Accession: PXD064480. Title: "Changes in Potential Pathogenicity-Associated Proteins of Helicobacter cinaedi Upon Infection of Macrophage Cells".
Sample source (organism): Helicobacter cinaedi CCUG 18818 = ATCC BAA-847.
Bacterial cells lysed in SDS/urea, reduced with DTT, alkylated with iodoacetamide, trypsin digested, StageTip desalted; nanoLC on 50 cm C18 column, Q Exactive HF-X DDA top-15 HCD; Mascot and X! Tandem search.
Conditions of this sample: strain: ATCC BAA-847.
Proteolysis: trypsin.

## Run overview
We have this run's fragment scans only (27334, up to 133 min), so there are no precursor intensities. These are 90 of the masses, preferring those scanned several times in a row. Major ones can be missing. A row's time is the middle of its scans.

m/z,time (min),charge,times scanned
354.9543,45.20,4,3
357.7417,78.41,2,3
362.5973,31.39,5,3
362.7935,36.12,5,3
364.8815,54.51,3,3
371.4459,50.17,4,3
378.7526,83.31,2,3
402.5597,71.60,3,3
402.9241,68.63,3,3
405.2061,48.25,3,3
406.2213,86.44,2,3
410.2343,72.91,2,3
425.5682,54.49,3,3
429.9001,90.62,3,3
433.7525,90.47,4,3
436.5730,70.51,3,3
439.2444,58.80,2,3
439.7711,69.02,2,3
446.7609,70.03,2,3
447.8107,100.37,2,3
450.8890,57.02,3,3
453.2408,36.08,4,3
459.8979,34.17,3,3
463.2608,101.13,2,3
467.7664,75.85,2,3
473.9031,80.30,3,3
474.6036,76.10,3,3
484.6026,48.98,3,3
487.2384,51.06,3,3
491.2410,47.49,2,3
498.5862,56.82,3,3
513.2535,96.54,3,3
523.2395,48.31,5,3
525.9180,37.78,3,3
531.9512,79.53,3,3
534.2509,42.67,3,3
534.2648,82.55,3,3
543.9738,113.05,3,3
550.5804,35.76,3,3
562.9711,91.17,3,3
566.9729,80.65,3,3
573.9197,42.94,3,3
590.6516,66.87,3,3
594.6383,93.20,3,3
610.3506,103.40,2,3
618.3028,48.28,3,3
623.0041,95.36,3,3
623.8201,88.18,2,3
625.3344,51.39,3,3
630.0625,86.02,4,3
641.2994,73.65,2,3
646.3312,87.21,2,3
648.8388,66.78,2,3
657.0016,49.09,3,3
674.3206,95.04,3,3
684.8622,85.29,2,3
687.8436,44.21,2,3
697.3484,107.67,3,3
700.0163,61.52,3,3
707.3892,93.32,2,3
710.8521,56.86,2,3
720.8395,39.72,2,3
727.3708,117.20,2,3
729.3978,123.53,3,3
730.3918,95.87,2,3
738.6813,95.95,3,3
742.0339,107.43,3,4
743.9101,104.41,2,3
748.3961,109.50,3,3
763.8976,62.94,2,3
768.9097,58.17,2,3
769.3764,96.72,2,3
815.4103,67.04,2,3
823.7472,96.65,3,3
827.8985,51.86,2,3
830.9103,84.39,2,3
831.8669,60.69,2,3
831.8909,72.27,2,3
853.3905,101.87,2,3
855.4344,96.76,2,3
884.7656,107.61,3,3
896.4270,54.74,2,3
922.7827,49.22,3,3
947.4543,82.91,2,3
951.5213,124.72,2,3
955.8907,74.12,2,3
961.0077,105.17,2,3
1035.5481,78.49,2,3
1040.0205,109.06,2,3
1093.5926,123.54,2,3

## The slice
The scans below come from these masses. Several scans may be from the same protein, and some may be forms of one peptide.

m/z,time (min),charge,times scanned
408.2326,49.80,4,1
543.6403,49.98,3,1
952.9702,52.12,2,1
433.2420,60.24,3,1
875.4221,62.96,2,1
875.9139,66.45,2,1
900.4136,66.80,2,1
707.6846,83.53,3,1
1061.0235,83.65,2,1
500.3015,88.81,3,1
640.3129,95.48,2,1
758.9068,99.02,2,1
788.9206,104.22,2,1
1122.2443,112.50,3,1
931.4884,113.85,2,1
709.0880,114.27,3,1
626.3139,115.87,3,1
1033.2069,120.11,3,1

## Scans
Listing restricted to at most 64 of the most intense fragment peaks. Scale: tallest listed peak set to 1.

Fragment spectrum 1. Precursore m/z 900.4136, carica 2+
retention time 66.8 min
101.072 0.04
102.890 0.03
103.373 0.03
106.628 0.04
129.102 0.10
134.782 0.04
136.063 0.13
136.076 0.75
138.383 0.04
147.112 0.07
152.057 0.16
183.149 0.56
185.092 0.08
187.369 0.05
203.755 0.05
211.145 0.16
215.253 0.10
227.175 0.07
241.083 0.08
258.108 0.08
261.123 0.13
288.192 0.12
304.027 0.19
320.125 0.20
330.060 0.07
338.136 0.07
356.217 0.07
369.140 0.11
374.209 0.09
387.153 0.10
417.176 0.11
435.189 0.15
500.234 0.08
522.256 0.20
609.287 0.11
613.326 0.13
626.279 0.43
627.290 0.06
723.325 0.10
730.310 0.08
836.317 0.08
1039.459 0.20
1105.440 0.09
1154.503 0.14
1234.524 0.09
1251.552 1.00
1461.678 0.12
Shortlist: {"SSYPLPDSTQNSPYDK isolated at M+1": "confident"}
What each peak is:
101.072 0.04 = imm(Q)
102.890 0.03 = ?
103.373 0.03 = ?
106.628 0.04 = ?
129.102 0.10 = y1-H2O
134.782 0.04 = ?
136.063 0.13 = ?
136.076 0.75 = imm(Y)
138.383 0.04 = ?
147.112 0.07 = y1
152.057 0.16 = ?
183.149 0.56 = internal PL-CO
185.092 0.08 = internal SP
187.369 0.05 = ?
203.755 0.05 = ?
211.145 0.16 = internal PL
215.253 0.10 = ?
227.175 0.07 = ?
241.083 0.08 = ?
258.108 0.08 = ?
261.123 0.13 = internal YP
288.192 0.12 = ?
304.027 0.19 = ?
320.125 0.20 = b3-H2O
330.060 0.07 = ?
338.136 0.07 = b3
356.217 0.07 = ?
369.140 0.11 = ?
374.209 0.09 = internal YPL
387.153 0.10 = ?
417.176 0.11 = b4-H2O
435.189 0.15 = b4
500.234 0.08 = ?
522.256 0.20 = y4
609.287 0.11 = y5
613.326 0.13 = ?
626.279 0.43 = y11++
627.290 0.06 = ?
723.325 0.10 = y6
730.310 0.08 = ?
836.317 0.08 = ?
1039.459 0.20 = y9
1105.440 0.09 = ?
1154.503 0.14 = y10
1234.524 0.09 = y11-NH3
1251.552 1.00 = y11
1461.678 0.12 = y13

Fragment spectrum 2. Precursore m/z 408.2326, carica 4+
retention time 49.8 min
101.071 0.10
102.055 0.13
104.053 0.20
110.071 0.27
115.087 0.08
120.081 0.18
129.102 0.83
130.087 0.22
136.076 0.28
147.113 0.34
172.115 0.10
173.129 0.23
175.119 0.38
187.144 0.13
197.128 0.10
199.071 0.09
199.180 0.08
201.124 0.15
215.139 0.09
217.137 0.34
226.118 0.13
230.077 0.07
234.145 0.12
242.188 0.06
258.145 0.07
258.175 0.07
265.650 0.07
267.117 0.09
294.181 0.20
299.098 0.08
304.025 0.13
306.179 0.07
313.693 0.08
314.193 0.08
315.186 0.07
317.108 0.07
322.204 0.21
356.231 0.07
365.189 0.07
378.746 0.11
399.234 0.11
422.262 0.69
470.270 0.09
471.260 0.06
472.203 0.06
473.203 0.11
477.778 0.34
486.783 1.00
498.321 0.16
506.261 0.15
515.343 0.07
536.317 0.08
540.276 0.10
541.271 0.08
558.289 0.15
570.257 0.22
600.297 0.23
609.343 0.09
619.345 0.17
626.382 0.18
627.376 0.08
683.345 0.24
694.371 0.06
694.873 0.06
Shortlist: {"LKNDSVESIQALRR isolated at M+1": "confident"}
What each peak is:
101.071 0.10 = imm(Q)
102.055 0.13 = imm(E)
104.053 0.20 = ?
110.071 0.27 = ?
115.087 0.08 = ?
120.081 0.18 = ?
129.102 0.83 = ?
130.087 0.22 = ?
136.076 0.28 = ?
147.113 0.34 = ?
172.115 0.10 = ?
173.129 0.23 = ?
175.119 0.38 = y1
187.144 0.13 = ?
197.128 0.10 = ?
199.071 0.09 = ?
199.180 0.08 = ?
201.124 0.15 = ?
215.139 0.09 = y5+++
217.137 0.34 = ?
226.118 0.13 = ?
230.077 0.07 = ?
234.145 0.12 = ?
242.188 0.06 = b2
258.145 0.07 = ?
258.175 0.07 = y4++
265.650 0.07 = ?
267.117 0.09 = ?
294.181 0.20 = ?
299.098 0.08 = internal NDS-H2O
304.025 0.13 = ?
306.179 0.07 = ?
313.693 0.08 = y5-NH3++
314.193 0.08 = y2-NH3
315.186 0.07 = ?
317.108 0.07 = internal NDS
322.204 0.21 = y5++
356.231 0.07 = b3
365.189 0.07 = ?
378.746 0.11 = y6++
399.234 0.11 = ?
422.262 0.69 = y7++
470.270 0.09 = ?
471.260 0.06 = b4
472.203 0.06 = ?
473.203 0.11 = ?
477.778 0.34 = y8-H2O++
486.783 1.00 = y8++
498.321 0.16 = y4-NH3
506.261 0.15 = ?
515.343 0.07 = y4
536.317 0.08 = y9++
540.276 0.10 = b5-H2O
541.271 0.08 = b5-NH3
558.289 0.15 = b5
570.257 0.22 = ?
600.297 0.23 = ?
609.343 0.09 = ?
619.345 0.17 = ?
626.382 0.18 = y5-NH3
627.376 0.08 = ?
683.345 0.24 = ?
694.371 0.06 = y12++
694.873 0.06 = y12++ M+1

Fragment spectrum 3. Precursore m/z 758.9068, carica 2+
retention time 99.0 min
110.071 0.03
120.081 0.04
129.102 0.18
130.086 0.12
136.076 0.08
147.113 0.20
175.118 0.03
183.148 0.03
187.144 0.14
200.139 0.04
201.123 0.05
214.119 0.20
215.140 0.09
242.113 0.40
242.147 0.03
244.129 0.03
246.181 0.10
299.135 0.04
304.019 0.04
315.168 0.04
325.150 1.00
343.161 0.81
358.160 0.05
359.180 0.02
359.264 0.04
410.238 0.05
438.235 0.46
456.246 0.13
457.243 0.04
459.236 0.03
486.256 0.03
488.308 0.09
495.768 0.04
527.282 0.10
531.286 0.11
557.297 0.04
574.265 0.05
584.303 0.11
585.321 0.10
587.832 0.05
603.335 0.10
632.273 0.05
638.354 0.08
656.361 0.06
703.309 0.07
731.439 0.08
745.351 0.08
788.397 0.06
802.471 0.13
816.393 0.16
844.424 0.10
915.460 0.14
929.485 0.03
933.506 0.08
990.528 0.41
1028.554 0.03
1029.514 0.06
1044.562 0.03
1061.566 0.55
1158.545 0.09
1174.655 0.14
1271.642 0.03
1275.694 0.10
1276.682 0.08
Shortlist: unassigned

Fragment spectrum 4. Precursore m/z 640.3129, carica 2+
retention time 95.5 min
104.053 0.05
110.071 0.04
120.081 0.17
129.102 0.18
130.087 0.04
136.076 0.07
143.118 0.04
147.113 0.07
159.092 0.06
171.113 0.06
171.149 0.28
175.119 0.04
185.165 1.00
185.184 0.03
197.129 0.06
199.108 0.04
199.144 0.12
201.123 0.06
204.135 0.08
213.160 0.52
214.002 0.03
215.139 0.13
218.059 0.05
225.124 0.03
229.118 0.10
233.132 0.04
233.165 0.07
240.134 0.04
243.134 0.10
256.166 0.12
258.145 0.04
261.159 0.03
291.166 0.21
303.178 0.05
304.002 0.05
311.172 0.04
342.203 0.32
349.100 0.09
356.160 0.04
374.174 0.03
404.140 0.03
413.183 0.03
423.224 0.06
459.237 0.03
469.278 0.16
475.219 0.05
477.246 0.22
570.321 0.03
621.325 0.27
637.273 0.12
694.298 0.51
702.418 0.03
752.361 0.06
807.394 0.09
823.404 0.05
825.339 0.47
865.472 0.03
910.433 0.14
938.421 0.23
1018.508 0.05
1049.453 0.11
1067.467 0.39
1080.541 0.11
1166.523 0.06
Shortlist: {"LVELMGC[Carbamidomethyl]WSGK": "confident"}
What each peak is:
104.053 0.05 = imm(M)
110.071 0.04 = ?
120.081 0.17 = ?
129.102 0.18 = y1-H2O
130.087 0.04 = y1-NH3
136.076 0.07 = ?
143.118 0.04 = ?
147.113 0.07 = y1
159.092 0.06 = imm(W)
171.113 0.06 = ?
171.149 0.28 = ?
175.119 0.04 = ?
185.165 1.00 = a2
185.184 0.03 = ?
197.129 0.06 = ?
199.108 0.04 = ?
199.144 0.12 = ?
201.123 0.06 = internal VE-CO
204.135 0.08 = y2
213.160 0.52 = b2
214.002 0.03 = ?
215.139 0.13 = internal EL-CO
218.059 0.05 = internal GC[Carbamidomethyl]
225.124 0.03 = internal EL-H2O
229.118 0.10 = internal VE
233.132 0.04 = ?
233.165 0.07 = ?
240.134 0.04 = ?
243.134 0.10 = internal EL
256.166 0.12 = ?
258.145 0.04 = ?
261.159 0.03 = ?
291.166 0.21 = y3
303.178 0.05 = ?
304.002 0.05 = ?
311.172 0.04 = ?
342.203 0.32 = b3
349.100 0.09 = internal MGC[Carbamidomethyl]
356.160 0.04 = ?
374.174 0.03 = internal ELM
404.140 0.03 = internal GC[Carbamidomethyl]W
413.183 0.03 = ?
423.224 0.06 = ?
459.237 0.03 = y4-H2O
469.278 0.16 = ?
475.219 0.05 = ?
477.246 0.22 = y4
570.321 0.03 = ?
621.325 0.27 = ?
637.273 0.12 = y5
694.298 0.51 = y6
702.418 0.03 = ?
752.361 0.06 = ?
807.394 0.09 = ?
823.404 0.05 = ?
825.339 0.47 = y7
865.472 0.03 = ?
910.433 0.14 = ?
938.421 0.23 = y8
1018.508 0.05 = ?
1049.453 0.11 = y9-H2O
1067.467 0.39 = y9
1080.541 0.11 = ?
1166.523 0.06 = y10

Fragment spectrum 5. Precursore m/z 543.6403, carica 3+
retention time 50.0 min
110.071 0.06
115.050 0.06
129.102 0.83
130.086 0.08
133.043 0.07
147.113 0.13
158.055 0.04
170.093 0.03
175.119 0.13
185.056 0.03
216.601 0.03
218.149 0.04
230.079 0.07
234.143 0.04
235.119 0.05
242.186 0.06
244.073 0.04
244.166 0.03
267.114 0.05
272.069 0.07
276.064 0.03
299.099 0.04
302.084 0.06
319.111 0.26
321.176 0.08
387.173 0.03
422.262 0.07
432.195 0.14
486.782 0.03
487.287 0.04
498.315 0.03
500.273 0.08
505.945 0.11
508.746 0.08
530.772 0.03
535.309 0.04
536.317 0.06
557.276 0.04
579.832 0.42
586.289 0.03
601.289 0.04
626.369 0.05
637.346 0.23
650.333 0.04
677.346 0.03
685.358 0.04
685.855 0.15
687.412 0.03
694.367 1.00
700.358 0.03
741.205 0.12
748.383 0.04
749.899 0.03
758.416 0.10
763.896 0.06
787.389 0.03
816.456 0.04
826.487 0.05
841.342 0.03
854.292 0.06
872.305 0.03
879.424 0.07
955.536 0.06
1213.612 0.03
Shortlist: {"LKNDSVESIQALRR": "confident"}
What each peak is:
110.071 0.06 = ?
115.050 0.06 = ?
129.102 0.83 = ?
130.086 0.08 = ?
133.043 0.07 = ?
147.113 0.13 = ?
158.055 0.04 = ?
170.093 0.03 = ?
175.119 0.13 = y1
185.056 0.03 = ?
216.601 0.03 = ?
218.149 0.04 = ?
230.079 0.07 = internal ND
234.143 0.04 = ?
235.119 0.05 = ?
242.186 0.06 = b2
244.073 0.04 = ?
244.166 0.03 = ?
267.114 0.05 = ?
272.069 0.07 = ?
276.064 0.03 = ?
299.099 0.04 = ?
302.084 0.06 = ?
319.111 0.26 = ?
321.176 0.08 = ?
387.173 0.03 = ?
422.262 0.07 = y7++
432.195 0.14 = ?
486.782 0.03 = y8++
487.287 0.04 = y8++ M+1
498.315 0.03 = y4-NH3
500.273 0.08 = ?
505.945 0.11 = y13+++
508.746 0.08 = ?
530.772 0.03 = ?
535.309 0.04 = ?
536.317 0.06 = y9++
557.276 0.04 = ?
579.832 0.42 = y10++
586.289 0.03 = ?
601.289 0.04 = ?
626.369 0.05 = y5-NH3
637.346 0.23 = y11++
650.333 0.04 = ?
677.346 0.03 = ?
685.358 0.04 = y12-H2O++
685.855 0.15 = y12-NH3++
687.412 0.03 = ?
694.367 1.00 = y12++
700.358 0.03 = ?
741.205 0.12 = ?
748.383 0.04 = ?
749.899 0.03 = y13-NH3++
758.416 0.10 = y13++
763.896 0.06 = ?
787.389 0.03 = ?
816.456 0.04 = ?
826.487 0.05 = y7-NH3
841.342 0.03 = ?
854.292 0.06 = ?
872.305 0.03 = ?
879.424 0.07 = ?
955.536 0.06 = y8-NH3
1213.612 0.03 = ?

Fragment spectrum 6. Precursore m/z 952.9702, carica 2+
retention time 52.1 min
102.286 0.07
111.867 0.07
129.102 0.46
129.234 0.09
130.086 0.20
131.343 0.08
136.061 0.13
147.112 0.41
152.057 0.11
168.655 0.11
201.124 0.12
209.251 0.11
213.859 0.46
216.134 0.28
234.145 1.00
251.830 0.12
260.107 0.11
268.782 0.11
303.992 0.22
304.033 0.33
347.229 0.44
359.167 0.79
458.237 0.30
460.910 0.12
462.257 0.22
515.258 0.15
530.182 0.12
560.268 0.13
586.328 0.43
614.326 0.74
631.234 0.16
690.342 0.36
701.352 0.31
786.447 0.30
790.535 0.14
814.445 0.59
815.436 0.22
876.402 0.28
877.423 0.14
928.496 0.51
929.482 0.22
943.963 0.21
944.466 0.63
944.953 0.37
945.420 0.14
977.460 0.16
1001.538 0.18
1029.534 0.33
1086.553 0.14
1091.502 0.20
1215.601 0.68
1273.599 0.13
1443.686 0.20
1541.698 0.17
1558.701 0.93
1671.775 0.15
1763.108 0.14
Shortlist: {"RSDVGVSINTGEGGNDISK": "confident"}
What each peak is:
102.286 0.07 = ?
111.867 0.07 = ?
129.102 0.46 = y1-H2O
129.234 0.09 = ?
130.086 0.20 = y1-NH3
131.343 0.08 = ?
136.061 0.13 = ?
147.112 0.41 = y1
152.057 0.11 = ?
168.655 0.11 = ?
201.124 0.12 = internal SI
209.251 0.11 = ?
213.859 0.46 = ?
216.134 0.28 = y2-H2O
234.145 1.00 = y2
251.830 0.12 = ?
260.107 0.11 = ?
268.782 0.11 = ?
303.992 0.22 = ?
304.033 0.33 = ?
347.229 0.44 = y3
359.167 0.79 = b3
458.237 0.30 = b4
460.910 0.12 = ?
462.257 0.22 = y4
515.258 0.15 = b5
530.182 0.12 = ?
560.268 0.13 = ?
586.328 0.43 = a6
614.326 0.74 = b6
631.234 0.16 = ?
690.342 0.36 = y7
701.352 0.31 = b7
786.447 0.30 = a8
790.535 0.14 = ?
814.445 0.59 = b8
815.436 0.22 = ?
876.402 0.28 = y9
877.423 0.14 = ?
928.496 0.51 = b9
929.482 0.22 = ?
943.963 0.21 = p-H2O++
944.466 0.63 = p-NH3++
944.953 0.37 = ?
945.420 0.14 = ?
977.460 0.16 = y10
1001.538 0.18 = a10
1029.534 0.33 = b10
1086.553 0.14 = b11
1091.502 0.20 = y11
1215.601 0.68 = b12
1273.599 0.13 = y13-H2O
1443.686 0.20 = b15
1541.698 0.17 = b16-NH3
1558.701 0.93 = b16
1671.775 0.15 = b17
1763.108 0.14 = ?

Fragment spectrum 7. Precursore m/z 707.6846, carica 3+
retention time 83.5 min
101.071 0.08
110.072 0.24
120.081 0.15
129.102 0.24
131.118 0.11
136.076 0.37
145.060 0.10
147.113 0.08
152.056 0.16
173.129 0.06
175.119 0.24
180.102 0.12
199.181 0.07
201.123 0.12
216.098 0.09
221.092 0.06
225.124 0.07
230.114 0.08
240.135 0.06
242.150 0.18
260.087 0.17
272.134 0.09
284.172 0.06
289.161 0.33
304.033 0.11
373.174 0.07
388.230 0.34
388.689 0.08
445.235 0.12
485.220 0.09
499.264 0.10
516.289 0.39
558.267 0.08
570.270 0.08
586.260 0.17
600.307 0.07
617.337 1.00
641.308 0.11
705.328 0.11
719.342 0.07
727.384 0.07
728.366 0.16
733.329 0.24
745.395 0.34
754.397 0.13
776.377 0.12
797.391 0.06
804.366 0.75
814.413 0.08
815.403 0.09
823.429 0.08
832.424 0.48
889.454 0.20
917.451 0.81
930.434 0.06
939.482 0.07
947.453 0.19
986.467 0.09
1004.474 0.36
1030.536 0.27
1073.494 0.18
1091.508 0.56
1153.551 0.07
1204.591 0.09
Shortlist: {"YGVEHFAILSGDSQTQVNR": "confident"}
What each peak is:
101.071 0.08 = imm(Q)
110.072 0.24 = imm(H)
120.081 0.15 = imm(F)
129.102 0.24 = ?
131.118 0.11 = ?
136.076 0.37 = imm(Y)
145.060 0.10 = internal SG
147.113 0.08 = ?
152.056 0.16 = ?
173.129 0.06 = internal LS-CO
175.119 0.24 = y1
180.102 0.12 = ?
199.181 0.07 = ?
201.123 0.12 = internal LS
216.098 0.09 = internal SQ
221.092 0.06 = b2
225.124 0.07 = ?
230.114 0.08 = internal QT
240.135 0.06 = ?
242.150 0.18 = ?
260.087 0.17 = internal SGD
272.134 0.09 = y2-NH3
284.172 0.06 = ?
289.161 0.33 = y2
304.033 0.11 = ?
373.174 0.07 = internal LSGD
388.230 0.34 = y3
388.689 0.08 = ?
445.235 0.12 = ?
485.220 0.09 = ?
499.264 0.10 = y4-NH3
516.289 0.39 = y4
558.267 0.08 = a5
570.270 0.08 = ?
586.260 0.17 = b5
600.307 0.07 = y5-NH3
617.337 1.00 = y5
641.308 0.11 = ?
705.328 0.11 = ?
719.342 0.07 = ?
727.384 0.07 = y6-H2O
728.366 0.16 = y6-NH3
733.329 0.24 = b6
745.395 0.34 = y6
754.397 0.13 = ?
776.377 0.12 = a7
797.391 0.06 = ?
804.366 0.75 = b7
814.413 0.08 = y7-H2O
815.403 0.09 = y7-NH3
823.429 0.08 = ?
832.424 0.48 = y7
889.454 0.20 = a8
917.451 0.81 = b8
930.434 0.06 = y8-NH3
939.482 0.07 = ?
947.453 0.19 = y8
986.467 0.09 = y9-H2O
1004.474 0.36 = y9
1030.536 0.27 = b9
1073.494 0.18 = y10-H2O
1091.508 0.56 = y10
1153.551 0.07 = ?
1204.591 0.09 = y11

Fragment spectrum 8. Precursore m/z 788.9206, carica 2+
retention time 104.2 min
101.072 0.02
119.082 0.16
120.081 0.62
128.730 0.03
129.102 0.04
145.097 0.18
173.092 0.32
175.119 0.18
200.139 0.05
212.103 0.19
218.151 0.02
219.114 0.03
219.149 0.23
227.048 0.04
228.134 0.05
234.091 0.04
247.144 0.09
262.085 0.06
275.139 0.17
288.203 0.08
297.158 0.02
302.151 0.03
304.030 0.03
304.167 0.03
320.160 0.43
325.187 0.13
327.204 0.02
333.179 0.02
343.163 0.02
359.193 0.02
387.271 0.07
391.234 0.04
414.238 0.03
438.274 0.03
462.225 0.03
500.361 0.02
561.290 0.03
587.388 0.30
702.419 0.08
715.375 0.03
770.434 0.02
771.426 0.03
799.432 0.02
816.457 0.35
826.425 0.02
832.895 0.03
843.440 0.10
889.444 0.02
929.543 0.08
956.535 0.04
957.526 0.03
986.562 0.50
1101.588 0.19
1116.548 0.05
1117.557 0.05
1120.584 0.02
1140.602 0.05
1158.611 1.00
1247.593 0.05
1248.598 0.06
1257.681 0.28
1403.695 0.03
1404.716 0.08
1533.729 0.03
Shortlist: {"TAFVGDGINDSIVLR": "confident"}
What each peak is:
101.072 0.02 = ?
119.082 0.16 = ?
120.081 0.62 = imm(F)
128.730 0.03 = ?
129.102 0.04 = ?
145.097 0.18 = a2
173.092 0.32 = b2
175.119 0.18 = y1
200.139 0.05 = internal IN-CO
212.103 0.19 = ?
218.151 0.02 = ?
219.114 0.03 = internal AF
219.149 0.23 = internal FV-CO
227.048 0.04 = ?
228.134 0.05 = internal IN
234.091 0.04 = ?
247.144 0.09 = internal FV
262.085 0.06 = ?
275.139 0.17 = ?
288.203 0.08 = y2
297.158 0.02 = ?
302.151 0.03 = b3-H2O
304.030 0.03 = ?
304.167 0.03 = internal FVG
320.160 0.43 = b3
325.187 0.13 = ?
327.204 0.02 = ?
333.179 0.02 = ?
343.163 0.02 = internal IND
359.193 0.02 = ?
387.271 0.07 = y3
391.234 0.04 = ?
414.238 0.03 = ?
438.274 0.03 = ?
462.225 0.03 = ?
500.361 0.02 = y4
561.290 0.03 = ?
587.388 0.30 = y5
702.419 0.08 = y6
715.375 0.03 = ?
770.434 0.02 = ?
771.426 0.03 = ?
799.432 0.02 = y7-NH3
816.457 0.35 = y7
826.425 0.02 = ?
832.895 0.03 = ?
843.440 0.10 = ?
889.444 0.02 = ?
929.543 0.08 = y8
956.535 0.04 = ?
957.526 0.03 = ?
986.562 0.50 = y9
1101.588 0.19 = y10
1116.548 0.05 = ?
1117.557 0.05 = ?
1120.584 0.02 = ?
1140.602 0.05 = y11-H2O
1158.611 1.00 = y11
1247.593 0.05 = ?
1248.598 0.06 = ?
1257.681 0.28 = y12
1403.695 0.03 = ?
1404.716 0.08 = ?
1533.729 0.03 = ?

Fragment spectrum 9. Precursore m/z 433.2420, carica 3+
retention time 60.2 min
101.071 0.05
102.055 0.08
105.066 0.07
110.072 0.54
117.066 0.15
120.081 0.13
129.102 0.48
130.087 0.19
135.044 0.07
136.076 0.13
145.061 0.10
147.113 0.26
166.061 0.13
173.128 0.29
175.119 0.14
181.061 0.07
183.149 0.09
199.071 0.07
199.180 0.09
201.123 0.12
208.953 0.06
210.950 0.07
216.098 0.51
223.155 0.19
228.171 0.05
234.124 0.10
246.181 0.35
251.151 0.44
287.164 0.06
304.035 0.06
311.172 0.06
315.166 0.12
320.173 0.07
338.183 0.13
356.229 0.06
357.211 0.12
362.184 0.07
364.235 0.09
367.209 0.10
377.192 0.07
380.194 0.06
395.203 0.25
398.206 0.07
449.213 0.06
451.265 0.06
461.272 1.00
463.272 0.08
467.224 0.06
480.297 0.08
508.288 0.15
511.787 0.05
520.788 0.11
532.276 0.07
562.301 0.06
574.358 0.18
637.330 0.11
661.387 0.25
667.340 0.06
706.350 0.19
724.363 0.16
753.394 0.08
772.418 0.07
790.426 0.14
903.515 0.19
Shortlist: {"GSIHLESLSQVK": "confident"}
What each peak is:
101.071 0.05 = imm(Q)
102.055 0.08 = imm(E)
105.066 0.07 = ?
110.072 0.54 = imm(H)
117.066 0.15 = a2
120.081 0.13 = ?
129.102 0.48 = y1-H2O
130.087 0.19 = y1-NH3
135.044 0.07 = ?
136.076 0.13 = ?
145.061 0.10 = b2
147.113 0.26 = y1
166.061 0.13 = ?
173.128 0.29 = internal SI-CO
175.119 0.14 = ?
181.061 0.07 = ?
183.149 0.09 = ?
199.071 0.07 = ?
199.180 0.09 = ?
201.123 0.12 = internal SI
208.953 0.06 = ?
210.950 0.07 = ?
216.098 0.51 = internal SQ
223.155 0.19 = internal IH-CO
228.171 0.05 = y2-H2O
234.124 0.10 = ?
246.181 0.35 = y2
251.151 0.44 = internal IH
287.164 0.06 = ?
304.035 0.06 = ?
311.172 0.06 = ?
315.166 0.12 = internal SQV
320.173 0.07 = internal SIH-H2O
338.183 0.13 = internal SIH
356.229 0.06 = y3-H2O
357.211 0.12 = y3-NH3
362.184 0.07 = internal HLE-H2O
364.235 0.09 = internal IHL
367.209 0.10 = a4
377.192 0.07 = b4-H2O
380.194 0.06 = internal HLE
395.203 0.25 = b4
398.206 0.07 = ?
449.213 0.06 = ?
451.265 0.06 = internal SIHL
461.272 1.00 = y4
463.272 0.08 = ?
467.224 0.06 = internal HLES
480.297 0.08 = ?
508.288 0.15 = b5
511.787 0.05 = y9-H2O++
520.788 0.11 = y9++
532.276 0.07 = ?
562.301 0.06 = ?
574.358 0.18 = y5
637.330 0.11 = b6
661.387 0.25 = y6
667.340 0.06 = ?
706.350 0.19 = b7-H2O
724.363 0.16 = b7
753.394 0.08 = ?
772.418 0.07 = y7-H2O
790.426 0.14 = y7
903.515 0.19 = y8

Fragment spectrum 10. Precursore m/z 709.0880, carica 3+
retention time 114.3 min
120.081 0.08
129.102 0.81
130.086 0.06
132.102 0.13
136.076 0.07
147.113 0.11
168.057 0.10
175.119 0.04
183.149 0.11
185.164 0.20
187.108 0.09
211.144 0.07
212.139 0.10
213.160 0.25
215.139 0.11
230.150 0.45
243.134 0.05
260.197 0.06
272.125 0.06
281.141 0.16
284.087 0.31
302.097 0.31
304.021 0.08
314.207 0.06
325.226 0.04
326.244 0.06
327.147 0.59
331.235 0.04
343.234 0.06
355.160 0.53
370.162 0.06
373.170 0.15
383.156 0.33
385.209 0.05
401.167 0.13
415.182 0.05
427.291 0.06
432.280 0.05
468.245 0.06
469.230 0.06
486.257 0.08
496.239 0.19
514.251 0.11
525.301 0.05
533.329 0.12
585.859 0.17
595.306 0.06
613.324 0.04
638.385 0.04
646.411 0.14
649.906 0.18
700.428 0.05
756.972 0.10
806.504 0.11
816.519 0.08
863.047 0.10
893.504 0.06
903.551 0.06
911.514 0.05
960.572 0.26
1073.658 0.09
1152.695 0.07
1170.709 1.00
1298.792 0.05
Shortlist: {"EGDVLVLTKPLGSGILTTAIK": "confident"}
What each peak is:
120.081 0.08 = ?
129.102 0.81 = y1-H2O
130.086 0.06 = y1-NH3
132.102 0.13 = ?
136.076 0.07 = ?
147.113 0.11 = y1
168.057 0.10 = ?
175.119 0.04 = ?
183.149 0.11 = internal PL-CO
185.164 0.20 = internal VL-CO
187.108 0.09 = ?
211.144 0.07 = internal PL
212.139 0.10 = internal TK-H2O
213.160 0.25 = internal VL
215.139 0.11 = internal LT
230.150 0.45 = internal TK
243.134 0.05 = ?
260.197 0.06 = y2
272.125 0.06 = internal GDV
281.141 0.16 = ?
284.087 0.31 = b3-H2O
302.097 0.31 = b3
304.021 0.08 = ?
314.207 0.06 = y3-NH3
325.226 0.04 = internal LTK-H2O
326.244 0.06 = internal LVL
327.147 0.59 = ?
331.235 0.04 = y3
343.234 0.06 = internal LTK
355.160 0.53 = ?
370.162 0.06 = ?
373.170 0.15 = a4
383.156 0.33 = b4-H2O
385.209 0.05 = internal GDVL
401.167 0.13 = b4
415.182 0.05 = ?
427.291 0.06 = internal LVLT
432.280 0.05 = y4
468.245 0.06 = ?
469.230 0.06 = ?
486.257 0.08 = a5
496.239 0.19 = b5-H2O
514.251 0.11 = b5
525.301 0.05 = internal PLGSGI
533.329 0.12 = y5
585.859 0.17 = y12++
595.306 0.06 = b6-H2O
613.324 0.04 = b6
638.385 0.04 = ?
646.411 0.14 = y6
649.906 0.18 = y13++
700.428 0.05 = y14++
756.972 0.10 = y15++
806.504 0.11 = y16++
816.519 0.08 = y8
863.047 0.10 = y17++
893.504 0.06 = ?
903.551 0.06 = y9
911.514 0.05 = ?
960.572 0.26 = y10
1073.658 0.09 = y11
1152.695 0.07 = y12-H2O
1170.709 1.00 = y12
1298.792 0.05 = y13

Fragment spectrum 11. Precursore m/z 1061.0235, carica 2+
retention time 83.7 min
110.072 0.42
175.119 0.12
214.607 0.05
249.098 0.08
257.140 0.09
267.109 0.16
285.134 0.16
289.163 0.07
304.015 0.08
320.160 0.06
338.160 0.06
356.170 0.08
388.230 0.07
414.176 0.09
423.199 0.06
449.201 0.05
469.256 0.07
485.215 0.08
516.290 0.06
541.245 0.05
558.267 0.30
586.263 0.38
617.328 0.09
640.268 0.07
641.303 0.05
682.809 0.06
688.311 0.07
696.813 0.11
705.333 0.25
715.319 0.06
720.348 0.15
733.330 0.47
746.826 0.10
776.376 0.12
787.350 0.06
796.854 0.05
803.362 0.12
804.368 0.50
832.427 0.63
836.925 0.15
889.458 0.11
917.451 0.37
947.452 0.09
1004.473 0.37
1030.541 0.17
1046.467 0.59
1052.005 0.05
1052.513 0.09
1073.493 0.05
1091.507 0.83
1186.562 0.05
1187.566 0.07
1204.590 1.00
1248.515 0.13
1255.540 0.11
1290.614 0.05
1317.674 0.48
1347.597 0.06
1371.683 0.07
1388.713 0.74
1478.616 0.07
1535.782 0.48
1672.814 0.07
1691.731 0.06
The same neutral mass as scan 7, in a different charge state and at about the same time. Shared peaks include that scan's y2, y3, y4, y7, y8, y9, y10 and y11.
Shortlist: {"YGVEHFAILSGDSQTQVNR": "confident"}
What each peak is:
110.072 0.42 = imm(H)
175.119 0.12 = y1
214.607 0.05 = ?
249.098 0.08 = internal EH-H2O
257.140 0.09 = internal HF-CO
267.109 0.16 = internal EH
285.134 0.16 = internal HF
289.163 0.07 = y2
304.015 0.08 = ?
320.160 0.06 = b3
338.160 0.06 = ?
356.170 0.08 = internal HFA
388.230 0.07 = y3
414.176 0.09 = internal EHF
423.199 0.06 = internal GVEH
449.201 0.05 = b4
469.256 0.07 = internal HFAI
485.215 0.08 = internal EHFA
516.290 0.06 = y4
541.245 0.05 = ?
558.267 0.30 = a5
586.263 0.38 = b5
617.328 0.09 = ?
640.268 0.07 = ?
641.303 0.05 = ?
682.809 0.06 = ?
688.311 0.07 = ?
696.813 0.11 = ?
705.333 0.25 = a6
715.319 0.06 = b6-H2O
720.348 0.15 = ?
733.330 0.47 = b6
746.826 0.10 = ?
776.376 0.12 = a7
787.350 0.06 = ?
796.854 0.05 = ?
803.362 0.12 = ?
804.368 0.50 = b7
832.427 0.63 = y7
836.925 0.15 = y15++
889.458 0.11 = a8
917.451 0.37 = b8
947.452 0.09 = y8
1004.473 0.37 = y9
1030.541 0.17 = b9
1046.467 0.59 = ?
1052.005 0.05 = ?
1052.513 0.09 = p-NH3++
1073.493 0.05 = y10-H2O
1091.507 0.83 = y10
1186.562 0.05 = ?
1187.566 0.07 = y11-NH3
1204.590 1.00 = y11
1248.515 0.13 = ?
1255.540 0.11 = ?
1290.614 0.05 = ?
1317.674 0.48 = y12
1347.597 0.06 = ?
1371.683 0.07 = y13-NH3
1388.713 0.74 = y13
1478.616 0.07 = ?
1535.782 0.48 = y14
1672.814 0.07 = ?
1691.731 0.06 = ?

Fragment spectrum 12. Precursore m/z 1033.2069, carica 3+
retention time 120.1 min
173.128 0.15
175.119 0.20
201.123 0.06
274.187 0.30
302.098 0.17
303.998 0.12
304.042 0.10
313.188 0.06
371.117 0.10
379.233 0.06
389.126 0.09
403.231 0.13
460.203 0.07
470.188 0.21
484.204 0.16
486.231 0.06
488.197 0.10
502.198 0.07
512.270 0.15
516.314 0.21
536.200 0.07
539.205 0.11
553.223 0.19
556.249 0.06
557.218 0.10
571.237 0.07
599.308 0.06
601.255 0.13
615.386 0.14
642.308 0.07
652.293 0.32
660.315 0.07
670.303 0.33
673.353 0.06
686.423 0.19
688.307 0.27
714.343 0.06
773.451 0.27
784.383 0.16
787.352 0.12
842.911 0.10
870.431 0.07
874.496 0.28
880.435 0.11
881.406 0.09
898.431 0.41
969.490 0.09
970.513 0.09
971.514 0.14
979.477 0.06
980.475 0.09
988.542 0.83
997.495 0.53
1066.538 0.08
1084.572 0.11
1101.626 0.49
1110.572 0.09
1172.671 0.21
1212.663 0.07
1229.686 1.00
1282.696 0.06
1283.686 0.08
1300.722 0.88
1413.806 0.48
Shortlist: {"SIN[Deamidated]GESVPISVDSGQNVIAGAINTSAVLEVR": "probable"}
What each peak is:
173.128 0.15 = a2
175.119 0.20 = y1
201.123 0.06 = b2
274.187 0.30 = y2
302.098 0.17 = internal N[Deamidated]GE
303.998 0.12 = ?
304.042 0.10 = ?
313.188 0.06 = internal IAGA
371.117 0.10 = ?
379.233 0.06 = ?
389.126 0.09 = ?
403.231 0.13 = y3
460.203 0.07 = ?
470.188 0.21 = ?
484.204 0.16 = b5-H2O
486.231 0.06 = ?
488.197 0.10 = ?
502.198 0.07 = ?
512.270 0.15 = internal PISVD
516.314 0.21 = y4
536.200 0.07 = ?
539.205 0.11 = ?
553.223 0.19 = ?
556.249 0.06 = ?
557.218 0.10 = ?
571.237 0.07 = b6-H2O
599.308 0.06 = internal PISVDS
601.255 0.13 = ?
615.386 0.14 = y5
642.308 0.07 = ?
652.293 0.32 = ?
660.315 0.07 = ?
670.303 0.33 = b7-H2O
673.353 0.06 = ?
686.423 0.19 = y6
688.307 0.27 = ?
714.343 0.06 = ?
773.451 0.27 = y7
784.383 0.16 = ?
787.352 0.12 = ?
842.911 0.10 = ?
870.431 0.07 = ?
874.496 0.28 = y8
880.435 0.11 = b9-H2O
881.406 0.09 = ?
898.431 0.41 = ?
969.490 0.09 = ?
970.513 0.09 = ?
971.514 0.14 = y9-NH3
979.477 0.06 = ?
980.475 0.09 = ?
988.542 0.83 = y9
997.495 0.53 = ?
1066.538 0.08 = b11-H2O
1084.572 0.11 = ?
1101.626 0.49 = y10
1110.572 0.09 = ?
1172.671 0.21 = y11
1212.663 0.07 = y12-NH3
1229.686 1.00 = y12
1282.696 0.06 = ?
1283.686 0.08 = y13-NH3
1300.722 0.88 = y13
1413.806 0.48 = y14

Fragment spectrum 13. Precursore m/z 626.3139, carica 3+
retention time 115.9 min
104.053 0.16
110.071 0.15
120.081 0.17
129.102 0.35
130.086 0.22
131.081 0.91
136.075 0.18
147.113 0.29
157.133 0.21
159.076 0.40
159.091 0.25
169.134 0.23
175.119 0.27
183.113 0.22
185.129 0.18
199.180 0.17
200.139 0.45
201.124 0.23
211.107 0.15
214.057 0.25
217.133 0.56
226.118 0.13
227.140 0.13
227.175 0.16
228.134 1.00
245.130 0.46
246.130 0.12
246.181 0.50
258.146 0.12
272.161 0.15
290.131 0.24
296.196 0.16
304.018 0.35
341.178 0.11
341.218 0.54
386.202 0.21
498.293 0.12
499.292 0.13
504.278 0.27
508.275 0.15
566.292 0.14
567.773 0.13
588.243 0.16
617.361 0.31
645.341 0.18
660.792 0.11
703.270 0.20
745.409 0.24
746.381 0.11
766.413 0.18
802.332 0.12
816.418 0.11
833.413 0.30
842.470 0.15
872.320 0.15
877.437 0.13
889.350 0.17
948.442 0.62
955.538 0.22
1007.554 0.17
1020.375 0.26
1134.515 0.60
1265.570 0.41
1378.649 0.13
Shortlist: {"SALNLLMWDSTHFDVK": "confident"}
What each peak is:
104.053 0.16 = imm(M)
110.071 0.15 = imm(H)
120.081 0.17 = imm(F)
129.102 0.35 = y1-H2O
130.086 0.22 = y1-NH3
131.081 0.91 = a2
136.075 0.18 = ?
147.113 0.29 = y1
157.133 0.21 = ?
159.076 0.40 = b2
159.091 0.25 = imm(W)
169.134 0.23 = ?
175.119 0.27 = ?
183.113 0.22 = ?
185.129 0.18 = ?
199.180 0.17 = ?
200.139 0.45 = ?
201.124 0.23 = ?
211.107 0.15 = ?
214.057 0.25 = ?
217.133 0.56 = ?
226.118 0.13 = ?
227.140 0.13 = ?
227.175 0.16 = ?
228.134 1.00 = ?
245.130 0.46 = ?
246.130 0.12 = y4-NH3++
246.181 0.50 = y2
258.146 0.12 = ?
272.161 0.15 = b3
290.131 0.24 = ?
296.196 0.16 = ?
304.018 0.35 = ?
341.178 0.11 = ?
341.218 0.54 = internal LNL
386.202 0.21 = b4
498.293 0.12 = ?
499.292 0.13 = b5
504.278 0.27 = ?
508.275 0.15 = y4
566.292 0.14 = ?
567.773 0.13 = y9++
588.243 0.16 = ?
617.361 0.31 = ?
645.341 0.18 = y5
660.792 0.11 = ?
703.270 0.20 = ?
745.409 0.24 = ?
746.381 0.11 = y6
766.413 0.18 = ?
802.332 0.12 = ?
816.418 0.11 = ?
833.413 0.30 = y7
842.470 0.15 = ?
872.320 0.15 = ?
877.437 0.13 = ?
889.350 0.17 = ?
948.442 0.62 = y8
955.538 0.22 = ?
1007.554 0.17 = ?
1020.375 0.26 = ?
1134.515 0.60 = y9
1265.570 0.41 = y10
1378.649 0.13 = y11

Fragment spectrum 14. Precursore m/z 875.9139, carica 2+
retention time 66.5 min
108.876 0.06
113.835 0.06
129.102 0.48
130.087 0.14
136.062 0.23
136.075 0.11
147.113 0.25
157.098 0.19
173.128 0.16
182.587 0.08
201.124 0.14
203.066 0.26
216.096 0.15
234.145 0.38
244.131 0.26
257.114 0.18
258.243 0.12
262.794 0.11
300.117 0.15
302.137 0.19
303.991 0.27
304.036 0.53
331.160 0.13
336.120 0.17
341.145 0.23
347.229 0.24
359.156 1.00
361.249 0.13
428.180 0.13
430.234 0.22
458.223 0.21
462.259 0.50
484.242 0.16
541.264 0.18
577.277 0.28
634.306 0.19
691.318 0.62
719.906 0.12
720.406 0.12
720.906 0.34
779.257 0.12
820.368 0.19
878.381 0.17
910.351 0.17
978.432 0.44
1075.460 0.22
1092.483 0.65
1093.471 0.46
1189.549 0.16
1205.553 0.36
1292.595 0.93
Shortlist: {"SDVGVSINTGEGGN[Deamidated]DISK isolated at M+1": "probable"}
What each peak is:
108.876 0.06 = ?
113.835 0.06 = ?
129.102 0.48 = y1-H2O
130.087 0.14 = y1-NH3
136.062 0.23 = ?
136.075 0.11 = ?
147.113 0.25 = y1
157.098 0.19 = internal VG
173.128 0.16 = internal SI-CO
182.587 0.08 = ?
201.124 0.14 = internal SI
203.066 0.26 = b2
216.096 0.15 = internal NT
234.145 0.38 = y2
244.131 0.26 = internal GVS
257.114 0.18 = ?
258.243 0.12 = ?
262.794 0.11 = ?
300.117 0.15 = ?
302.137 0.19 = b3
303.991 0.27 = ?
304.036 0.53 = ?
331.160 0.13 = a4
336.120 0.17 = ?
341.145 0.23 = b4-H2O
347.229 0.24 = y3
359.156 1.00 = b4
361.249 0.13 = ?
428.180 0.13 = ?
430.234 0.22 = ?
458.223 0.21 = b5
462.259 0.50 = y4
484.242 0.16 = ?
541.264 0.18 = ?
577.277 0.28 = y5
634.306 0.19 = y6
691.318 0.62 = y7
719.906 0.12 = ?
720.406 0.12 = ?
720.906 0.34 = ?
779.257 0.12 = ?
820.368 0.19 = y8
878.381 0.17 = ?
910.351 0.17 = ?
978.432 0.44 = y10
1075.460 0.22 = y11-NH3
1092.483 0.65 = y11
1093.471 0.46 = ?
1189.549 0.16 = ?
1205.553 0.36 = y12
1292.595 0.93 = y13

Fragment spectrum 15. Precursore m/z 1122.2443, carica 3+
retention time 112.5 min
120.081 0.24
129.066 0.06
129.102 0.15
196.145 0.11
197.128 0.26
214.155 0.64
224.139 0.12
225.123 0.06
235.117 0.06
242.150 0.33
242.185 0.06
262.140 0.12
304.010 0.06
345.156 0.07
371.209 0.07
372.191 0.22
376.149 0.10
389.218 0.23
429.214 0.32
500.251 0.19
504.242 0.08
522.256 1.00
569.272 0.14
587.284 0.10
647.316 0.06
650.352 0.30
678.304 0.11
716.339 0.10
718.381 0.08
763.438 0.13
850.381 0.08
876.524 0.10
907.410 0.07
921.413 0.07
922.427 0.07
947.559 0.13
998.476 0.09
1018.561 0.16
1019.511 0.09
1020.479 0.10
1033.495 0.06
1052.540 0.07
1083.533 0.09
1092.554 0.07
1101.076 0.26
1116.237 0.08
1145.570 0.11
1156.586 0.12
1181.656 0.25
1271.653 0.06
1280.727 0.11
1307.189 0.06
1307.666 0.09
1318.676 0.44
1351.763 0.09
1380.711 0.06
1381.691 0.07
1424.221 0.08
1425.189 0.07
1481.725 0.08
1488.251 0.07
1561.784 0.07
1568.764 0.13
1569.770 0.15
Shortlist: no confident match

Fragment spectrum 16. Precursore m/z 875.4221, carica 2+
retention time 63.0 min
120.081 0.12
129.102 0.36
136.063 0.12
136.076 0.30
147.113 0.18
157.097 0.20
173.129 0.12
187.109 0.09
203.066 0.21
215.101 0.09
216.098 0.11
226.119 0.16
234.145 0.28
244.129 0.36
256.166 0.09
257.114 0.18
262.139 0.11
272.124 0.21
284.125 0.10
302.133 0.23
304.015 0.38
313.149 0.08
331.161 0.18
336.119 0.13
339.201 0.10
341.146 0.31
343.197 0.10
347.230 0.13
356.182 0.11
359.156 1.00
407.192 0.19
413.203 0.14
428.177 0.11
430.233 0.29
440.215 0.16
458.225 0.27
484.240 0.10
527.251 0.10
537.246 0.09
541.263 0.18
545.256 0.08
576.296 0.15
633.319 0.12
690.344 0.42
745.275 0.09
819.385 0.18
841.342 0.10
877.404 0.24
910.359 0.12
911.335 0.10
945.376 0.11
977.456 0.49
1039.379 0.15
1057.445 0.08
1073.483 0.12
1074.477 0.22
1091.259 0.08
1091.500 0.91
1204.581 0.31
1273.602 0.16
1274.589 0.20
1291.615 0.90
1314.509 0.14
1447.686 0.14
Shortlist: {"SDVGVSINTGEGGNDISK isolated at M+1": "confident"}
What each peak is:
120.081 0.12 = ?
129.102 0.36 = y1-H2O
136.063 0.12 = ?
136.076 0.30 = ?
147.113 0.18 = y1
157.097 0.20 = internal VG
173.129 0.12 = ?
187.109 0.09 = internal VS
203.066 0.21 = b2
215.101 0.09 = internal DV
216.098 0.11 = internal NT
226.119 0.16 = internal GVS-H2O
234.145 0.28 = y2
244.129 0.36 = internal GVS
256.166 0.09 = internal VGV
257.114 0.18 = ?
262.139 0.11 = ?
272.124 0.21 = internal DVG
284.125 0.10 = b3-H2O
302.133 0.23 = b3
304.015 0.38 = ?
313.149 0.08 = ?
331.161 0.18 = a4
336.119 0.13 = ?
339.201 0.10 = ?
341.146 0.31 = b4-H2O
343.197 0.10 = internal VGVS
347.230 0.13 = y3
356.182 0.11 = ?
359.156 1.00 = b4
407.192 0.19 = ?
413.203 0.14 = ?
428.177 0.11 = ?
430.233 0.29 = a5
440.215 0.16 = b5-H2O
458.225 0.27 = b5
484.240 0.10 = ?
527.251 0.10 = b6-H2O
537.246 0.09 = y11-H2O++
541.263 0.18 = ?
545.256 0.08 = b6
576.296 0.15 = y5
633.319 0.12 = y6
690.344 0.42 = y7
745.275 0.09 = ?
819.385 0.18 = y8
841.342 0.10 = ?
877.404 0.24 = ?
910.359 0.12 = ?
911.335 0.10 = ?
945.376 0.11 = ?
977.456 0.49 = y10
1039.379 0.15 = ?
1057.445 0.08 = ?
1073.483 0.12 = y11-H2O
1074.477 0.22 = y11-NH3
1091.259 0.08 = ?
1091.500 0.91 = y11
1204.581 0.31 = y12
1273.602 0.16 = y13-H2O
1274.589 0.20 = y13-NH3
1291.615 0.90 = y13
1314.509 0.14 = ?
1447.686 0.14 = ?

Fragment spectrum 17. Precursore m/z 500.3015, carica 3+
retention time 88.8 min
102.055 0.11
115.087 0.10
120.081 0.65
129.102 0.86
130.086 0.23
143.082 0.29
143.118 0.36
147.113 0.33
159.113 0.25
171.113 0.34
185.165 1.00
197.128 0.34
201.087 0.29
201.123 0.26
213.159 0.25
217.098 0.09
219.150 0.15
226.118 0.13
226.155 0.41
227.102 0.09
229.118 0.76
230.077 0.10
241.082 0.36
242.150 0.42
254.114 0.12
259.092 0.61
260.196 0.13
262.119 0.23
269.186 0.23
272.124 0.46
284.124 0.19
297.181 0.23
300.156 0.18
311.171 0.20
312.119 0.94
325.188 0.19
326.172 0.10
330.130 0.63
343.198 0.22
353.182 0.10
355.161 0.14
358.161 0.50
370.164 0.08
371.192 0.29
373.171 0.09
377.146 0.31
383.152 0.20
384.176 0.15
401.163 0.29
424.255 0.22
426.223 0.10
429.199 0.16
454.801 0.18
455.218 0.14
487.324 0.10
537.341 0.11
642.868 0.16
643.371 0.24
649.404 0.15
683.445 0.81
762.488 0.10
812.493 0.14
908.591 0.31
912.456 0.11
Shortlist: unknown

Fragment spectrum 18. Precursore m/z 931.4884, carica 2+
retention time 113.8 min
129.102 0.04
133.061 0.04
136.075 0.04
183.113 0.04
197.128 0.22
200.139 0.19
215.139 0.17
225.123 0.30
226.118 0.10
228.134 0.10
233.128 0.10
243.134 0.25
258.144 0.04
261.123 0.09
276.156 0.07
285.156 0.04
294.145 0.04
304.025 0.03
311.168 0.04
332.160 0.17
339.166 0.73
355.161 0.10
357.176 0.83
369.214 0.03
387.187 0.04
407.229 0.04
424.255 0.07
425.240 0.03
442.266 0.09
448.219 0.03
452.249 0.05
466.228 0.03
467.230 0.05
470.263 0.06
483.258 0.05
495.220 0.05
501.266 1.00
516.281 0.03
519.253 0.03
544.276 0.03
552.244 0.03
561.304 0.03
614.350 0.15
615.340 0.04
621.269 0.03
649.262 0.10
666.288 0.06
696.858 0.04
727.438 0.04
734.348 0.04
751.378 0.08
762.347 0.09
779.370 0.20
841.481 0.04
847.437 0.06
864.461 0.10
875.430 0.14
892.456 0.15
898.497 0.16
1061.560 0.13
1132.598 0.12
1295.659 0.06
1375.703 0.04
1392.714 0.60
Shortlist: {"ELNIPYAYGNLLPQEK": "confident"}
What each peak is:
129.102 0.04 = y1-H2O
133.061 0.04 = ?
136.075 0.04 = imm(Y)
183.113 0.04 = ?
197.128 0.22 = ?
200.139 0.19 = internal LN-CO
215.139 0.17 = a2
225.123 0.30 = b2-H2O
226.118 0.10 = internal PQ
228.134 0.10 = internal LN
233.128 0.10 = internal PY-CO
243.134 0.25 = b2
258.144 0.04 = y2-H2O
261.123 0.09 = internal PY
276.156 0.07 = y2
285.156 0.04 = internal GNL
294.145 0.04 = ?
304.025 0.03 = ?
311.168 0.04 = ?
332.160 0.17 = internal PYA
339.166 0.73 = b3-H2O
355.161 0.10 = internal PQE
357.176 0.83 = b3
369.214 0.03 = ?
387.187 0.04 = y3-NH3
407.229 0.04 = ?
424.255 0.07 = ?
425.240 0.03 = ?
442.266 0.09 = a4
448.219 0.03 = internal YGNL
452.249 0.05 = b4-H2O
466.228 0.03 = ?
467.230 0.05 = ?
470.263 0.06 = b4
483.258 0.05 = y4-H2O
495.220 0.05 = internal PYAY
501.266 1.00 = y4
516.281 0.03 = ?
519.253 0.03 = ?
544.276 0.03 = ?
552.244 0.03 = internal PYAYG
561.304 0.03 = ?
614.350 0.15 = y5
615.340 0.04 = ?
621.269 0.03 = ?
649.262 0.10 = ?
666.288 0.06 = internal PYAYGN
696.858 0.04 = y12++
727.438 0.04 = y6
734.348 0.04 = ?
751.378 0.08 = ?
762.347 0.09 = ?
779.370 0.20 = ?
841.481 0.04 = y7
847.437 0.06 = ?
864.461 0.10 = ?
875.430 0.14 = ?
892.456 0.15 = ?
898.497 0.16 = y8
1061.560 0.13 = y9
1132.598 0.12 = y10
1295.659 0.06 = y11
1375.703 0.04 = ?
1392.714 0.60 = y12

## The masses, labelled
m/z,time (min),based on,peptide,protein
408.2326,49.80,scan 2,LKNDSVESIQALRR isolated at M+1,P-type Zn(2+) transporter (A0AAI8ML83)
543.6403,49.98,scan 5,LKNDSVESIQALRR,P-type Zn(2+) transporter (A0AAI8ML83)
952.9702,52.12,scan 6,RSDVGVSINTGEGGNDISK,P-type Zn(2+) transporter (A0AAI8ML83)
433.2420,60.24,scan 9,GSIHLESLSQVK,P-type Zn(2+) transporter (A0AAI8ML83)
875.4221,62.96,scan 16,SDVGVSINTGEGGNDISK isolated at M+1,P-type Zn(2+) transporter (A0AAI8ML83)
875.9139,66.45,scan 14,SDVGVSINTGEGGN[Deamidated]DISK isolated at M+1,P-type Zn(2+) transporter (A0AAI8ML83)
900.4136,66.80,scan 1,SSYPLPDSTQNSPYDK isolated at M+1,selD
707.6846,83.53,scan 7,YGVEHFAILSGDSQTQVNR,P-type Zn(2+) transporter (A0AAI8ML83)
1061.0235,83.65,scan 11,YGVEHFAILSGDSQTQVNR,P-type Zn(2+) transporter (A0AAI8ML83)
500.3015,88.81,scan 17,not assigned,-
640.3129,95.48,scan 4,LVELMGC[Carbamidomethyl]WSGK,P-type Zn(2+) transporter (A0AAI8ML83)
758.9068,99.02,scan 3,not assigned,-
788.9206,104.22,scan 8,TAFVGDGINDSIVLR,P-type Zn(2+) transporter (A0AAI8ML83)
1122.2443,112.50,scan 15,not assigned,-
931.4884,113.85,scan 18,ELNIPYAYGNLLPQEK,P-type Zn(2+) transporter (A0AAI8ML83)
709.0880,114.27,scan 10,EGDVLVLTKPLGSGILTTAIK,selD
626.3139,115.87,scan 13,SALNLLMWDSTHFDVK,selD
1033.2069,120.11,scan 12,SIN[Deamidated]GESVPISVDSGQNVIAGAINTSAVLEVR,P-type Zn(2+) transporter (A0AAI8ML83)

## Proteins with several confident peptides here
- Scans 1, 10 and 13: 3 peptides of Selenide, water dikinase (selD, A0ABN0BBA3). These scans cover residues 85-100, 154-174 and 231-246 of its 347 residues.
- Scans 2, 4, 5, 6, 7, 8, 9, 11, 12, 14, 16 and 18: 9 peptides of P-type Zn(2+) transporter (HCBAA847_0396, A0AAI8ML83). These scans cover residues 297-327, 434-445, 571-603, 607-622 and 626-670 of its 752 residues.